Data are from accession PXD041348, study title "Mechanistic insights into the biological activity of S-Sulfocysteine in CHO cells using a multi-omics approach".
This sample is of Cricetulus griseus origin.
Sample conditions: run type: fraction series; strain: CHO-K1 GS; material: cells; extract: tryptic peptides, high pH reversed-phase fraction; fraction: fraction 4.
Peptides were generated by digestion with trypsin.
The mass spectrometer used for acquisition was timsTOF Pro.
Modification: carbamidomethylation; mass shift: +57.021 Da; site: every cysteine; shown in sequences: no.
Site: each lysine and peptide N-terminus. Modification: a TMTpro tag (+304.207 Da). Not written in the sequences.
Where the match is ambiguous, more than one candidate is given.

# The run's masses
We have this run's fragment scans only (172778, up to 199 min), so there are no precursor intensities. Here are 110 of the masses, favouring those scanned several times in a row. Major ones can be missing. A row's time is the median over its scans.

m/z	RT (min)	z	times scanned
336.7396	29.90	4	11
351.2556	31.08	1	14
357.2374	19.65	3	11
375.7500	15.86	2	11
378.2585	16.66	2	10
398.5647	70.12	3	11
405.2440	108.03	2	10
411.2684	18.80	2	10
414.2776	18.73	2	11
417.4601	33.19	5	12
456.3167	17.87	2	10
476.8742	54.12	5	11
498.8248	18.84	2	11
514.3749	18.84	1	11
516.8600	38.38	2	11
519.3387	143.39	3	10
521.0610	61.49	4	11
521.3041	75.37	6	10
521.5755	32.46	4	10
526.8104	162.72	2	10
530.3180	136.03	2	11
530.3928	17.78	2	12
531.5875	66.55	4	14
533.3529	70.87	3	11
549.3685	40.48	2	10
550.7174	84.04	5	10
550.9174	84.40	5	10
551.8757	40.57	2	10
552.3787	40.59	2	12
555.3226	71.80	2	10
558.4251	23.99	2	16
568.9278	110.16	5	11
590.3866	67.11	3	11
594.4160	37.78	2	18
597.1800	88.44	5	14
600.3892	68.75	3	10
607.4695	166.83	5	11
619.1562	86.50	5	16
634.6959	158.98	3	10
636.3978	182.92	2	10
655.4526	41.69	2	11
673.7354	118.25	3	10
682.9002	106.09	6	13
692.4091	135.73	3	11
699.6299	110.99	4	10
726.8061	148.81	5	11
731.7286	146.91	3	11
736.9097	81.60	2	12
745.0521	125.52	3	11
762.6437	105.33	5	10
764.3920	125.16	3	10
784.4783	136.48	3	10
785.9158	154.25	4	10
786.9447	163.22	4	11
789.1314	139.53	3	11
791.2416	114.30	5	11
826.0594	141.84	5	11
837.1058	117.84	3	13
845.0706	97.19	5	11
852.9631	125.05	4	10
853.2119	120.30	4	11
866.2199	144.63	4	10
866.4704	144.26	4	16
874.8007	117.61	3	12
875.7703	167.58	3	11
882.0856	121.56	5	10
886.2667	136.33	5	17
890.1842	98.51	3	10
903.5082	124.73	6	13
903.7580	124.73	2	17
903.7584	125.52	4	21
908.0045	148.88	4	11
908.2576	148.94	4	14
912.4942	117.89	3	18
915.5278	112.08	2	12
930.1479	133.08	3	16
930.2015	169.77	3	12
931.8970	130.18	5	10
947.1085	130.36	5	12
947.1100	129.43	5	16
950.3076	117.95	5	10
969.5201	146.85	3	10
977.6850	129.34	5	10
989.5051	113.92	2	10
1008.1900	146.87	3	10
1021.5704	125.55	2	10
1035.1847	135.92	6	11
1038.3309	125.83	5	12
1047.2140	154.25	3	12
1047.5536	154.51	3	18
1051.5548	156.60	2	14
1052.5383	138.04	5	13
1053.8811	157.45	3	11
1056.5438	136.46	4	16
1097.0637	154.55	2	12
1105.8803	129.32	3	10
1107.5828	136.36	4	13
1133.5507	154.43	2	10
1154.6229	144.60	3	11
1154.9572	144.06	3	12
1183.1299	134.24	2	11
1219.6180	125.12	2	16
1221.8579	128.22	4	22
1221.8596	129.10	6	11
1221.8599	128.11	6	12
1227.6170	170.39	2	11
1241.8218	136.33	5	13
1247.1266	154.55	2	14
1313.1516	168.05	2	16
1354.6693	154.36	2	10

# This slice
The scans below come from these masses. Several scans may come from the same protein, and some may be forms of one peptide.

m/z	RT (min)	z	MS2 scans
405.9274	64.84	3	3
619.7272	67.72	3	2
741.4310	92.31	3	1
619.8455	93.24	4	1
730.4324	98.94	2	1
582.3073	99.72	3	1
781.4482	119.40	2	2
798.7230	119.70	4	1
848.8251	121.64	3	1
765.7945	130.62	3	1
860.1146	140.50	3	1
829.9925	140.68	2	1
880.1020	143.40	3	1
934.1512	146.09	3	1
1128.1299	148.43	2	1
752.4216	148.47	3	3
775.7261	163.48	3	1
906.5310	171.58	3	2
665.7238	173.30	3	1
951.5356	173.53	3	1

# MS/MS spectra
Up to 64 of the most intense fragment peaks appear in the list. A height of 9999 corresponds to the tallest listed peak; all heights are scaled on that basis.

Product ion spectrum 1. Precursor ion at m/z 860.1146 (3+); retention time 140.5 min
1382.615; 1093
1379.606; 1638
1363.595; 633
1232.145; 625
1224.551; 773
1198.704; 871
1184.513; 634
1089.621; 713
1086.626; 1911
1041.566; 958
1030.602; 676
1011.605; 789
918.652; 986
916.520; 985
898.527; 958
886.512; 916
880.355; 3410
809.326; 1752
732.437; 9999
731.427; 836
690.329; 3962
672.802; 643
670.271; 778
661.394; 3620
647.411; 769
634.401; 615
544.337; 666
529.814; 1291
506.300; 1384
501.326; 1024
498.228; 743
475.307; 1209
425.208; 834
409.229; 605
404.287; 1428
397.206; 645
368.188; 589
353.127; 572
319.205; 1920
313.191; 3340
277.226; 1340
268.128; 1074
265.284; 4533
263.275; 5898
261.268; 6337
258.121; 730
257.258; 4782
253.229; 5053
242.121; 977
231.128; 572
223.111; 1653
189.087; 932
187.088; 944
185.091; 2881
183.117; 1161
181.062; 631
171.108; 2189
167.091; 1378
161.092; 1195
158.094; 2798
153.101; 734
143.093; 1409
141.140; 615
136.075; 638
Identified fragments:
ion	m/z
y7	809.33
y8	880.36
y13	1379.61
b1	404.29
b3	661.39
b4	732.44
b6	916.52
b8	1086.63
y1-NH3	158.09
b6-H2O	898.53
b7-H2O	1011.61
ID: VAWAPSIGLPTSTIASCSQDGR
Chance of being right: 90%

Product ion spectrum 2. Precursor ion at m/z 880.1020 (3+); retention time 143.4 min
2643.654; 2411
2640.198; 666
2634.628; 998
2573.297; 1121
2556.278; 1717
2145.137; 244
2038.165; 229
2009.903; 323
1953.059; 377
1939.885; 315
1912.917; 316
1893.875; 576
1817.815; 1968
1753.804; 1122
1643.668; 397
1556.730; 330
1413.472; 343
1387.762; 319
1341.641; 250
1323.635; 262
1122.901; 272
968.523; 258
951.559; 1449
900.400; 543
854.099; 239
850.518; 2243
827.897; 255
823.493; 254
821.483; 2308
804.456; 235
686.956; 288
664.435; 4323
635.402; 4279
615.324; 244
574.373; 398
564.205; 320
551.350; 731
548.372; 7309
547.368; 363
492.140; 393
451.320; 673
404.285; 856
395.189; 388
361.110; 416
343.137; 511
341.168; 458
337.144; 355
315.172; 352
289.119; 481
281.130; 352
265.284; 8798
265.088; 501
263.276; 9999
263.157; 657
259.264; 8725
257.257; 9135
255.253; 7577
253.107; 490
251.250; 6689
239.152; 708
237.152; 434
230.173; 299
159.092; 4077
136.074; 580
Identified fragments:
ion	m/z
y1	451.32
y2	548.37
y3	635.40
y4	821.48
y5	968.52
b1	404.29
b2	551.35
b3	664.44
b4	850.52
b5	951.56
b8	1341.64
b11	1556.73
b13	1817.82
y4-NH3	804.46
b8-H2O	1323.64
b13-CH4SO	1753.80
b14-CH4SO	1939.89
int TCDD	492.14
imm W	159.09
ID: VFIWTCDDASGNM(ox)WSPK
Chance of being right: 99%

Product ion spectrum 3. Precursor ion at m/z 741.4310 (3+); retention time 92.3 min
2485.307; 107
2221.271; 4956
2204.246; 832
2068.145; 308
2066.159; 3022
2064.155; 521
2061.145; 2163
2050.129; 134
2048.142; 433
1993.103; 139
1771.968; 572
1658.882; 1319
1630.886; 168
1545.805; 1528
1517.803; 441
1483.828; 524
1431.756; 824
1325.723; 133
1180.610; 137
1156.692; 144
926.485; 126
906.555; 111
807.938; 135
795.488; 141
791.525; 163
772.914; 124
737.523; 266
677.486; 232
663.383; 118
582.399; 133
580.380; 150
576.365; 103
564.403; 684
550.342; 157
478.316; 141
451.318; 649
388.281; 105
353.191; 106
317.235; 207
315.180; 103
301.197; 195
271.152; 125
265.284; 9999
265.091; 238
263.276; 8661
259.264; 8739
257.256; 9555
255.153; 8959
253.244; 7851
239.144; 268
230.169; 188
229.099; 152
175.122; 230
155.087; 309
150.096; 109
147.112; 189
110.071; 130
Identified fragments:
ion	m/z
y1	451.32
y2	564.40
y3	677.49
y4	791.53
y5	906.56
y8	1180.61
b1	737.52
b3^2	478.32
b5^2	550.34
b6	1156.69
b8	1431.76
b9	1545.81
b10	1658.88
b11	1771.97
a9	1517.80
a10	1630.89
ID: KFASGGCDNLIK
Chance of being right: 90%

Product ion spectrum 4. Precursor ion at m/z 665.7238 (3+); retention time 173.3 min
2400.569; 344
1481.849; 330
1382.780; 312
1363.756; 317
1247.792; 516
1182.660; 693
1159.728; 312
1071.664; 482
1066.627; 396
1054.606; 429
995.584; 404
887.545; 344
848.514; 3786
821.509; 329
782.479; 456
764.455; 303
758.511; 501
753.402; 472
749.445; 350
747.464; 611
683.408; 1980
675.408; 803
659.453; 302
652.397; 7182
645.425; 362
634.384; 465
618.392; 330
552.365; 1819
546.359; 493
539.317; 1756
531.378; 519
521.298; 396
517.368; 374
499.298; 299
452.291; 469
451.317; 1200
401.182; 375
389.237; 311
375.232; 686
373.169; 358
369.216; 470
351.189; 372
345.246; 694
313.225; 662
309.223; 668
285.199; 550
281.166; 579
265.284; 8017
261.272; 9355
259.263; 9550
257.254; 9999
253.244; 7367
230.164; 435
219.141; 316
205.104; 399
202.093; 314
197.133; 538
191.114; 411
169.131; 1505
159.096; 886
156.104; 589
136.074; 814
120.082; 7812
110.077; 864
Identified fragments:
ion	m/z
y1	451.32
y2	552.37
y3	683.41
y4	782.48
b1	452.29
b2	539.32
b3	652.40
b4	749.45
b5	848.51
b6	995.58
b7	1066.63
y4-H2O	764.46
b2-H2O	521.30
b3-H2O	634.38
imm F	120.08
ID: FSLPVFAFVMTK
Chance of being right: 99%

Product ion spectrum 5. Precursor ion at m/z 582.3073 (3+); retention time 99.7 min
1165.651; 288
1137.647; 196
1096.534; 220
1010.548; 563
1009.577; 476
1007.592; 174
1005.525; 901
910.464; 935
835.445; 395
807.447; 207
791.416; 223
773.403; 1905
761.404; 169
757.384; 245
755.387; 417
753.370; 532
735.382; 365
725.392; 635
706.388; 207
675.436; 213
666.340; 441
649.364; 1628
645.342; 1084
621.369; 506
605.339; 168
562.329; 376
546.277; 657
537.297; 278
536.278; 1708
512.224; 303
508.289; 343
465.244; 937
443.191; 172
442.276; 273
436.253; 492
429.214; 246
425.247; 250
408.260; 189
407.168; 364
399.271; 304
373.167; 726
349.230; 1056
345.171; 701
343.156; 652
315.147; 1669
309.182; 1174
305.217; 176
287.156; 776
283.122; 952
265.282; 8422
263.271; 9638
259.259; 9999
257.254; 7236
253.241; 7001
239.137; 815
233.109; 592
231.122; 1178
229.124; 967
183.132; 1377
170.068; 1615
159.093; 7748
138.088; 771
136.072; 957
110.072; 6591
Identified fragments:
ion	m/z
y4	546.28
y5	645.34
y6	773.40
y7	910.46
y8	1096.53
b1	465.24
b2	536.28
b3	649.36
b4	835.45
b9^2	757.38
a2	508.29
a3	621.37
a4	807.45
imm H	110.07
imm W	159.09
ID: CALWHQVWQGR
Chance of being right: 99%

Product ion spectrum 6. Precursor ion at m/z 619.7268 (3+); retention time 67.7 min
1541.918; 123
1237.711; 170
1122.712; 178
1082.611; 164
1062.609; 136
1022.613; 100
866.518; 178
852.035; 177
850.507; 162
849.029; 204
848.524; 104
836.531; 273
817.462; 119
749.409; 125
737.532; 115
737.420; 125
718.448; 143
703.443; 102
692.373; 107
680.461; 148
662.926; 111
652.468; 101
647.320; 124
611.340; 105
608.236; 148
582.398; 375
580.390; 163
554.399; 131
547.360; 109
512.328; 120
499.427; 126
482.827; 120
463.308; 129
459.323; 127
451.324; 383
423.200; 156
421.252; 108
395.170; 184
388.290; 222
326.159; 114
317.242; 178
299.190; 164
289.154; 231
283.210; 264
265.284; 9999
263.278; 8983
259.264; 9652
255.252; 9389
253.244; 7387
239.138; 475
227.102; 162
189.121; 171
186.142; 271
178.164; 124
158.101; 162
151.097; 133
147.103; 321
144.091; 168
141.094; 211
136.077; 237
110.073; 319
Identified fragments:
ion	m/z
y1	451.32
y5	836.53
b3^2	482.83
b5	1122.71
y4-NH3	718.45
ID: KVQGTNLGK
Chance of being right: 90%

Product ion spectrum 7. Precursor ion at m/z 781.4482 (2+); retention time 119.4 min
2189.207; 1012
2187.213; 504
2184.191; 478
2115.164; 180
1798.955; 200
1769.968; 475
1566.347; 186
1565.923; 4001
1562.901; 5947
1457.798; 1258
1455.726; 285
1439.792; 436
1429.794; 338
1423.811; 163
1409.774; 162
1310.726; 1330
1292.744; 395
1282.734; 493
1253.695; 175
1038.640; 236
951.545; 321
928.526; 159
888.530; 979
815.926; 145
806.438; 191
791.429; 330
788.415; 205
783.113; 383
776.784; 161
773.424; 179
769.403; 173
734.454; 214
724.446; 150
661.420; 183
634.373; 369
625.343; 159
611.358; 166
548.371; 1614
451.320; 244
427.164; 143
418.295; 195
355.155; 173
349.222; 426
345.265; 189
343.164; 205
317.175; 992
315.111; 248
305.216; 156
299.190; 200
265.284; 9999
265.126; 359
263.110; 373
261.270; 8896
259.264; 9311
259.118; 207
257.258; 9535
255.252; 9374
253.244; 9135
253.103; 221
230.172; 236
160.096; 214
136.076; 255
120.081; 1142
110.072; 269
Identified fragments:
ion	m/z
y1	451.32
y2	611.36
y3	724.45
y5	928.53
b1	418.30
b3	634.37
b6	951.55
imm F	120.08
tag ion	305.22
ID: LTDFGLCK
Chance of being right: 45%
Also possible: ITDFGLCK, 45%
These differ only by I and L, which have the same mass.

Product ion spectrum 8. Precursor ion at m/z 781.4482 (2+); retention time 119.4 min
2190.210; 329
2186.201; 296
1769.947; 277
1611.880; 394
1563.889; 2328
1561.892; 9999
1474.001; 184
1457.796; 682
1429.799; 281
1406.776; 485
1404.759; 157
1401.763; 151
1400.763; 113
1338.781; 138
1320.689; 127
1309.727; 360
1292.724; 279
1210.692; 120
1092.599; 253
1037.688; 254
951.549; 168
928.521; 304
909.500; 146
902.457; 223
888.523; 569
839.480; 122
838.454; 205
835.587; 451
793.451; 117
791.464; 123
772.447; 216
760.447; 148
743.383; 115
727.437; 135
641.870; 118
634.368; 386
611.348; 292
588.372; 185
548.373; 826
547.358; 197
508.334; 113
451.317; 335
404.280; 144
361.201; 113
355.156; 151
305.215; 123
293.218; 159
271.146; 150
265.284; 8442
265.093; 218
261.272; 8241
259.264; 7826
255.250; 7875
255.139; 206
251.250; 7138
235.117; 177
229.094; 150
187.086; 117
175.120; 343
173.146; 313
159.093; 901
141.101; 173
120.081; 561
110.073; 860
Identified fragments:
ion	m/z
y1	451.32
y2	611.35
y5	928.52
b3	634.37
b5	838.45
b6	951.55
p-H2O^2	772.45
p	1561.89
imm F	120.08
tag ion	305.22
ID: LTDFGLCK
Chance of being right: 45%
Also possible: ITDFGLCK, 45%
These differ only by I and L, which have the same mass.

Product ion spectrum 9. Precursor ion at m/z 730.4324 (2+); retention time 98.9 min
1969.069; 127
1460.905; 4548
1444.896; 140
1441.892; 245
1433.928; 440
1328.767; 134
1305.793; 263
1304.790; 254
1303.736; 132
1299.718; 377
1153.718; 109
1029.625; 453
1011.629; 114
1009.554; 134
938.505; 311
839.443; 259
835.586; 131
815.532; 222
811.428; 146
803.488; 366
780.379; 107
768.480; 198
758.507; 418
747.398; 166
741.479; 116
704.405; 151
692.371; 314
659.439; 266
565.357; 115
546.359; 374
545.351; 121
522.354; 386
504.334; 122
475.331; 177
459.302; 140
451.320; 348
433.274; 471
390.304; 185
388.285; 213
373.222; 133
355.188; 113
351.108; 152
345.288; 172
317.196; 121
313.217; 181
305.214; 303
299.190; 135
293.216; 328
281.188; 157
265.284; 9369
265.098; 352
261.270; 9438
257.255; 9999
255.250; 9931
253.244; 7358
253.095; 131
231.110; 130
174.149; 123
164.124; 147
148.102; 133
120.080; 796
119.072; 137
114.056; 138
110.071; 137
Identified fragments:
ion	m/z
y1	451.32
y2	522.35
y4	768.48
b4	692.37
b5	839.44
b6	938.51
b7	1009.55
a1	390.30
imm F	120.08
tag ion	305.21
ID: LGGCFVAK
Chance of being right: 90%

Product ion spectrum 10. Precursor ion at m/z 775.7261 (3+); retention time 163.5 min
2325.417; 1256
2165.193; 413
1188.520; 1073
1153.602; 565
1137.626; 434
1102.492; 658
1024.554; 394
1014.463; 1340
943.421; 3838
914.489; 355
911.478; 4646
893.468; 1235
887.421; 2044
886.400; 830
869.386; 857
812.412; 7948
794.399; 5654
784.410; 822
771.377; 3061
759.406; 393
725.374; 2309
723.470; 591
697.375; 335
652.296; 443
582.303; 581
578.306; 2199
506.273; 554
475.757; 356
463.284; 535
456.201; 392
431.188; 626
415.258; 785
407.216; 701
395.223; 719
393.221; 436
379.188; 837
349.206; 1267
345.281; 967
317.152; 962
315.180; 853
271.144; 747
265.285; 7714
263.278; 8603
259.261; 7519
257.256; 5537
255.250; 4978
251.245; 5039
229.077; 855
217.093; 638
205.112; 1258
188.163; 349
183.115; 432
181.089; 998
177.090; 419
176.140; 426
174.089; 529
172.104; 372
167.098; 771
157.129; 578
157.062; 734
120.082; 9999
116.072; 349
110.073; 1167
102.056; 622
Identified fragments:
ion	m/z
y6	771.38
y7	886.40
y8	943.42
y9	1014.46
y11	1188.52
b2	463.28
b3	578.31
b4	725.37
b5	812.41
b6	911.48
b7	1024.55
b8	1137.63
y7-NH3	869.39
b5-H2O	794.40
b6-H2O	893.47
a4	697.38
a5	784.41
imm F	120.08
ID: GTDFSVLLSSAGDSFSQFR
Chance of being right: 99%

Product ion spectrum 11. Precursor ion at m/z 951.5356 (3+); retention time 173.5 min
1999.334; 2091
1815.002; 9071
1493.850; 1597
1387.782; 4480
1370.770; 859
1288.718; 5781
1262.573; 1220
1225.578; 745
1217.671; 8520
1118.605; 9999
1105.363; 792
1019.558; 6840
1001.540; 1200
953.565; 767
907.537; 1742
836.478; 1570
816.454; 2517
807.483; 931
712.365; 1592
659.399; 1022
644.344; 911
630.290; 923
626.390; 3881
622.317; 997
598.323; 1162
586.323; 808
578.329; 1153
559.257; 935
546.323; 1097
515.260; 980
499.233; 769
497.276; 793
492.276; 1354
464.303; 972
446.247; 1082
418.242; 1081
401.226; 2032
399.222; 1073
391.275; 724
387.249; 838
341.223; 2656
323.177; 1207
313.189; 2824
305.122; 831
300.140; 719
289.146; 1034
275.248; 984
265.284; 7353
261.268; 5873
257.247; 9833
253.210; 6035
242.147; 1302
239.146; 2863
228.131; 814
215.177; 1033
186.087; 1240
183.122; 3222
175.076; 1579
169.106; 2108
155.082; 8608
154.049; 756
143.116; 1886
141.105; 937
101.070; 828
Identified fragments:
ion	m/z
y6	626.39
b8	1019.56
b9	1118.61
b10	1217.67
b11	1288.72
b12	1387.78
b16	1815.00
b6-H2O	816.45
b8-H2O	1001.54
b12-NH3	1370.77
int MAP	300.14
int LQA	313.19
int AVDL	399.22
imm Q	101.07
ID: IGGQSSGQVVAVDLQAMAPLPGVIQI
Chance of being right: 90%

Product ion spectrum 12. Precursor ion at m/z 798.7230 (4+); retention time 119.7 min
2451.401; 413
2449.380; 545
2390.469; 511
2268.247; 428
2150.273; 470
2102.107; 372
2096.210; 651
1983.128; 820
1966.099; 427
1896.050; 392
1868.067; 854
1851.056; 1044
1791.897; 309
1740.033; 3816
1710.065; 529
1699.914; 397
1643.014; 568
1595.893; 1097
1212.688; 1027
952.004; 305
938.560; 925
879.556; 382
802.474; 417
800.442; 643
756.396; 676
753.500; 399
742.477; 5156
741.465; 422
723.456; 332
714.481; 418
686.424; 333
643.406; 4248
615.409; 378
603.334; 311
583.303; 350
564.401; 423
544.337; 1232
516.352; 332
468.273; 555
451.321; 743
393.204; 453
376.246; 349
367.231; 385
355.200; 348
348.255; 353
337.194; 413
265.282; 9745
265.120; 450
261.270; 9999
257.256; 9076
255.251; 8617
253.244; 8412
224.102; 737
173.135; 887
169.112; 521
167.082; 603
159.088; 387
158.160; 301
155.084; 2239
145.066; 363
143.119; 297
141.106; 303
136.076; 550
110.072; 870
Identified fragments:
ion	m/z
y1	451.32
y2	564.40
y5	938.56
y10	1740.03
y11	1868.07
y12	1983.13
y13	2096.21
b1	376.25
b3	544.34
b4	643.41
b5	742.48
y7-NH3^2	741.47
y11-NH3	1851.06
y12-NH3	1966.10
a1	348.26
a3	516.35
a4	615.41
a5	714.48
int PAVV	367.23
int PGSLID	583.30
int PSGQK	802.47
imm Y	136.08
ID: APAVVPGSLIDQPSGQKPNYIK
Chance of being right: 99%

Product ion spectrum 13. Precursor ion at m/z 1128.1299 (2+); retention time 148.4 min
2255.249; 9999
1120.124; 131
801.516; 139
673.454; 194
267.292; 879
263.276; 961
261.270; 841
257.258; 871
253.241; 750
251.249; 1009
Identified fragments:
ion	m/z
b4	673.45
b5	801.52
p	2255.25
ID: AVVVQWGPCNFLEK
Chance of being right: 60%

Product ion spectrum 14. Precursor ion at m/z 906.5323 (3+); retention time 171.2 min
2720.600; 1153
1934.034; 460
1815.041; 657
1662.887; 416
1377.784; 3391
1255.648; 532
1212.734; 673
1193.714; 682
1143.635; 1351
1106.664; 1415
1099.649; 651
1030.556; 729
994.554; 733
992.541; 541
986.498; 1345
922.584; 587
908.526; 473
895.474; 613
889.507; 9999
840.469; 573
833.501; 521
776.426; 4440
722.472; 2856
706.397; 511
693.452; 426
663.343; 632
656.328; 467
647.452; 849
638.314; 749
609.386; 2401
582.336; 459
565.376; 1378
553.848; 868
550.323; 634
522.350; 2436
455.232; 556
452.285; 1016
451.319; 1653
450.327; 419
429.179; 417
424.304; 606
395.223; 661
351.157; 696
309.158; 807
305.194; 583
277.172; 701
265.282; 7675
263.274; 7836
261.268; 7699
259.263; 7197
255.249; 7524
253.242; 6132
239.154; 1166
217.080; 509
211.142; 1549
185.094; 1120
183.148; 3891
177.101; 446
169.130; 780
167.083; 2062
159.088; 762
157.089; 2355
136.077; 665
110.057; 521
Identified fragments:
ion	m/z
y1	451.32
y2	522.35
y3	609.39
y3^2	305.19
y4	722.47
y6	922.58
y8	1106.66
y8^2	553.85
y9	1193.71
y11	1377.78
b3	663.34
b4	776.43
b5	889.51
b7	1099.65
b8	1212.73
int PLLQ	452.29
ID: DWGLLPLLQPSSPSSLLSAK
Chance of being right: 99%

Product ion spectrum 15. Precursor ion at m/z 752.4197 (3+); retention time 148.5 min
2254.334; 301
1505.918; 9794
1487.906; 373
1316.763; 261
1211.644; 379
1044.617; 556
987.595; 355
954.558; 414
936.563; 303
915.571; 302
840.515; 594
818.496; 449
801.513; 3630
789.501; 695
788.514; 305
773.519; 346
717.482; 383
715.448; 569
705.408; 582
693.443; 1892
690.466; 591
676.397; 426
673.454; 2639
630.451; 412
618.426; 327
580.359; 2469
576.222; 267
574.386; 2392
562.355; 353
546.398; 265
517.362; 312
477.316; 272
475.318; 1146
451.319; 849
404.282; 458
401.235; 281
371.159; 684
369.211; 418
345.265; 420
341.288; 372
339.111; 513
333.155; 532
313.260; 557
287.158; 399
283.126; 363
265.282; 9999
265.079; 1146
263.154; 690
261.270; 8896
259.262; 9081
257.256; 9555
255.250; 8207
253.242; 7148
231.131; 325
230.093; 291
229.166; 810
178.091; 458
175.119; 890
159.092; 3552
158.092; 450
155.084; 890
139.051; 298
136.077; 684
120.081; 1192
Identified fragments:
ion	m/z
y1	451.32
y2	580.36
y3	693.44
y4	840.52
y5	954.56
y7	1211.64
b2	475.32
b3	574.39
b4	673.45
b5	801.51
b6	987.60
b7	1044.62
y2-H2O	562.36
a3	546.40
a5	773.52
imm F	120.08
imm W	159.09
ID: AVVVQWGPCNFLEK
Chance of being right: 95%

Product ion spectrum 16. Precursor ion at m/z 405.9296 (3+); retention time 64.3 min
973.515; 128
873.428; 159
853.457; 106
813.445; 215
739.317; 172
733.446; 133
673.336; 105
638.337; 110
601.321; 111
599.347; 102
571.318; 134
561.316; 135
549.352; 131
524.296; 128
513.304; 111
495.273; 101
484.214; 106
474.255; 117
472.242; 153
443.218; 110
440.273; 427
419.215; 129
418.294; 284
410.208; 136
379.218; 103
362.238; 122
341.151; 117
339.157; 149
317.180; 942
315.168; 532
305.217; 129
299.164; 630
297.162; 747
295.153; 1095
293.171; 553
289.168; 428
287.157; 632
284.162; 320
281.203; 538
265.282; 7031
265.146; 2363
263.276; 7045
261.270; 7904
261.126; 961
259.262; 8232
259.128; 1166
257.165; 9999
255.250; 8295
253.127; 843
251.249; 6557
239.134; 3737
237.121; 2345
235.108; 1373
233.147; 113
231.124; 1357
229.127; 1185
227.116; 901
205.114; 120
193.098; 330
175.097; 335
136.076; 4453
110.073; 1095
Identified fragments: none made
ID: not identified

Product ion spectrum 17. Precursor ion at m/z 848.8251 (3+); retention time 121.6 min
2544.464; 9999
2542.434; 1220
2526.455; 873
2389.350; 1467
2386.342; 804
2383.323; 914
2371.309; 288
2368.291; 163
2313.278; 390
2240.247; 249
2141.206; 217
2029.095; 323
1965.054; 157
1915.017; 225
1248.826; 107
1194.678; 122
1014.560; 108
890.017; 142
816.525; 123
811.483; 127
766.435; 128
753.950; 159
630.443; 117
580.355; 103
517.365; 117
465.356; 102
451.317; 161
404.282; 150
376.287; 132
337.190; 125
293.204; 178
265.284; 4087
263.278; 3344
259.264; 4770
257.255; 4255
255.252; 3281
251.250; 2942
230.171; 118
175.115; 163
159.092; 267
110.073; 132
Identified fragments:
ion	m/z
y1	451.32
y2	580.36
y3	766.44
y10	1915.02
y11^2	1014.56
y12	2141.21
b1	404.28
b2	517.37
b3	630.44
b4	816.53
b5	1248.83
b7^2	753.95
b10^2	890.02
a1	376.29
p	2544.46
imm W	159.09
ID: VIIWKEENGTWEK
Chance of being right: 90%

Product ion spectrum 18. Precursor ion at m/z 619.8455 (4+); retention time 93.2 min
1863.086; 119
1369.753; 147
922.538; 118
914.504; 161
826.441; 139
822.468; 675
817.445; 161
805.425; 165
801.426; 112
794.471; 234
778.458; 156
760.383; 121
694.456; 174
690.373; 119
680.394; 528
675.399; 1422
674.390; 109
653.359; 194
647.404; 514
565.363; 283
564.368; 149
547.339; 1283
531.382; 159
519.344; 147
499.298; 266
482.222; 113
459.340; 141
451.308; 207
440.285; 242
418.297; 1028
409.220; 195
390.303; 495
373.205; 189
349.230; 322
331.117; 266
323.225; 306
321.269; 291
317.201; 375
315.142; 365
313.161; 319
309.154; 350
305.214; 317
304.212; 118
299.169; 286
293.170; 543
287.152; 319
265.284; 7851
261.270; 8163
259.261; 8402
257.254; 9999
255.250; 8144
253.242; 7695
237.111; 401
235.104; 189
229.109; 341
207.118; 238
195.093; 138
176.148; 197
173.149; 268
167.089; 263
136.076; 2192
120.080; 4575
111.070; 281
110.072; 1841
Identified fragments: none made
ID: unknown

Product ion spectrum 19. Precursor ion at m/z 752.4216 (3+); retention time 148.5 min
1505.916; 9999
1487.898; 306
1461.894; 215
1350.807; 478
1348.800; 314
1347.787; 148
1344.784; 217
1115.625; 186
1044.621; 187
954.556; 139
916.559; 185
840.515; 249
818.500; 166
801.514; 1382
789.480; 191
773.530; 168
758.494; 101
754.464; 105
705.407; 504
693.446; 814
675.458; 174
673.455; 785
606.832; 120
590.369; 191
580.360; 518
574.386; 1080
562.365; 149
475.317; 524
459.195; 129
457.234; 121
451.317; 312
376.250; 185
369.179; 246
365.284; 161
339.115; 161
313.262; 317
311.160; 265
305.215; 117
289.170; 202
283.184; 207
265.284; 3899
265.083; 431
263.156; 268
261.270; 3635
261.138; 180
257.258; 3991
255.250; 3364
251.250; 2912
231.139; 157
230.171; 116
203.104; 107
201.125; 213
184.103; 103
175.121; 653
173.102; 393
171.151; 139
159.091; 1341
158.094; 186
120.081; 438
Same precursor as scan 15 and at about the same time. Shared peaks include scan 15's b4, b5, b7, y1, y2, y3, y4 and y5.
Identified fragments:
ion	m/z
y1	451.32
y2	580.36
y3	693.45
y4	840.52
y5	954.56
b1	376.25
b2	475.32
b3	574.39
b4	673.46
b5	801.51
b7	1044.62
imm F	120.08
imm W	159.09
tag ion	305.22
ID: AVVVQWGPCNFLEK
Chance of being right: 99%

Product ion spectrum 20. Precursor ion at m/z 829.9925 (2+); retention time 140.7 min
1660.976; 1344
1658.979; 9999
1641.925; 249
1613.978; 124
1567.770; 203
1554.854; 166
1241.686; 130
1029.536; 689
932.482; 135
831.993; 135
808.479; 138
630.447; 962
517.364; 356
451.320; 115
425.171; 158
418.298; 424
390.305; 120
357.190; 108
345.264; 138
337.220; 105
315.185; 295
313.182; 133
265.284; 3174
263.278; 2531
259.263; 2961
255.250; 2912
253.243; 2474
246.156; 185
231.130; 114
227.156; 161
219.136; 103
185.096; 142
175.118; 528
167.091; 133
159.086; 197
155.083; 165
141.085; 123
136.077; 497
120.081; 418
Identified fragments:
ion	m/z
y1	175.12
y2	246.16
y8	932.48
y9	1029.54
y11	1241.69
b1	418.30
b2	517.36
b3	630.45
a1	390.31
p	1658.98
imm Y	136.08
ID: LVLPPYLTPDAR
Chance of being right: 90%

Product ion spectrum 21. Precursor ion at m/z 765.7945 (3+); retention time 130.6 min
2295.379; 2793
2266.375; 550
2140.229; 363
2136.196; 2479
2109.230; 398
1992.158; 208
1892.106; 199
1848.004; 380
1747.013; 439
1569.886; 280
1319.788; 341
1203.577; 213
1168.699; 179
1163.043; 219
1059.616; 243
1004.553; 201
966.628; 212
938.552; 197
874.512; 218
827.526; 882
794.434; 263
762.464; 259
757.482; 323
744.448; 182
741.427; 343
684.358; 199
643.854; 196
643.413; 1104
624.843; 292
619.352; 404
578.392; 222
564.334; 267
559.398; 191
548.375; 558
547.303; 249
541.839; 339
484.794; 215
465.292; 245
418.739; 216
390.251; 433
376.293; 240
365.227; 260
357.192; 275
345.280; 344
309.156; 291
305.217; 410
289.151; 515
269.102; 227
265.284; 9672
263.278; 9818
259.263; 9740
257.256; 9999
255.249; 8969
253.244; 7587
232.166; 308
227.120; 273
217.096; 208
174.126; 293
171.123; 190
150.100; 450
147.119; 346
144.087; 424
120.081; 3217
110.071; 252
Identified fragments: none made
ID: none found

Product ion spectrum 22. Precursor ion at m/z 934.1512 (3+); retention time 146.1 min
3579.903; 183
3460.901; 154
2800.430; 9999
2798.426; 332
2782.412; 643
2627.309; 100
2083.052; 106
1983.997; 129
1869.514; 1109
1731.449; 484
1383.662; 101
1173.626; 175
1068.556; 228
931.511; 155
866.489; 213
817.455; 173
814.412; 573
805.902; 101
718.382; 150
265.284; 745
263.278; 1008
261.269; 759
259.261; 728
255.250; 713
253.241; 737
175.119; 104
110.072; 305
Identified fragments:
ion	m/z
y1	175.12
y7	718.38
y10	1068.56
y15^2	814.41
b5	817.46
b8	1173.63
b15	1984.00
b16	2083.05
y15-NH3^2	805.90
p	2800.43
imm H	110.07
ID: LGPMNLQDPFDLSHNVAANVTSR
Chance of being right: 90%

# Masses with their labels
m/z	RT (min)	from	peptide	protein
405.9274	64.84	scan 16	unknown	-
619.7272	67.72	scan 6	KVQGTNLGK	Rps6kb2
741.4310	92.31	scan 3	KFASGGCDNLIK	Sec13
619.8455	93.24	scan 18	unknown	-
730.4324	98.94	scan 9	LGGCFVAK	FTSJ1
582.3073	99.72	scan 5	CALWHQVWQGR	Tut1
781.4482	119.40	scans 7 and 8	LTDFGLCK (I or L uncertain)	Rps6kb2
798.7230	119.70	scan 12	APAVVPGSLIDQPSGQKPNYIK	Sec13
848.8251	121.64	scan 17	VIIWKEENGTWEK	Sec13
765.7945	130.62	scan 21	unknown	-
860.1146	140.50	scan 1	VAWAPSIGLPTSTIASCSQDGR	Sec13
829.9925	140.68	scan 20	LVLPPYLTPDAR	Rps6kb2
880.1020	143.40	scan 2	VFIWTCDDASGNM(ox)WSPK	Sec13
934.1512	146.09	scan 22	LGPMNLQDPFDLSHNVAANVTSR	Tut1
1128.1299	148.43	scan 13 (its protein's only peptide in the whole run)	AVVVQWGPCNFLEK (uncertain)	Ubiquitin carboxyl-terminal hydrolase 50 (G3H045), if the peptide is right (rests on one peptide)
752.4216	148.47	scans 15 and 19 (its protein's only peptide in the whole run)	AVVVQWGPCNFLEK	Ubiquitin carboxyl-terminal hydrolase 50 (G3H045) (rests on one peptide)
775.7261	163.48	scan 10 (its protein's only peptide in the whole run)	GTDFSVLLSSAGDSFSQFR	Aven (rests on one peptide)
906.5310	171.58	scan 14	DWGLLPLLQPSSPSSLLSAK	Tut1
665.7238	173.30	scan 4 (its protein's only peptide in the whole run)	FSLPVFAFVMTK	Mettl13 (rests on one peptide)
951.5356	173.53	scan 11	IGGQSSGQVVAVDLQAMAPLPGVIQI	FTSJ1

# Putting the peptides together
- Scans 1, 2, 3, 12 and 17: 5 peptides of Protein SEC13 homolog (Sec13, G3GX44). These scans cover residues 83-95, 159-192 and 218-256 of its 322 residues.
- Scans 5, 14 and 22: 3 peptides of Speckle targeted PIP5K1A-regulated poly(A) polymerase (Tut1, G3I070). These scans cover residues 532-554, 584-603 and 754-764 of its 861 residues.
- Scans 6, 7, 8 and 20: 3 peptides of Ribosomal protein S6 kinase beta-2 (Rps6kb2, G3I3Z8). These scans cover residues 86-94, 210-217 and 286-297 of its 485 residues.
- Scans 9 and 11: 2 peptides of Putative tRNA (cytidine(32)/guanosine(34)-2'-O)-methyltransferase (FTSJ1, A0A061I111). These scans cover residues 155-180 and 241-248 of its 422 residues.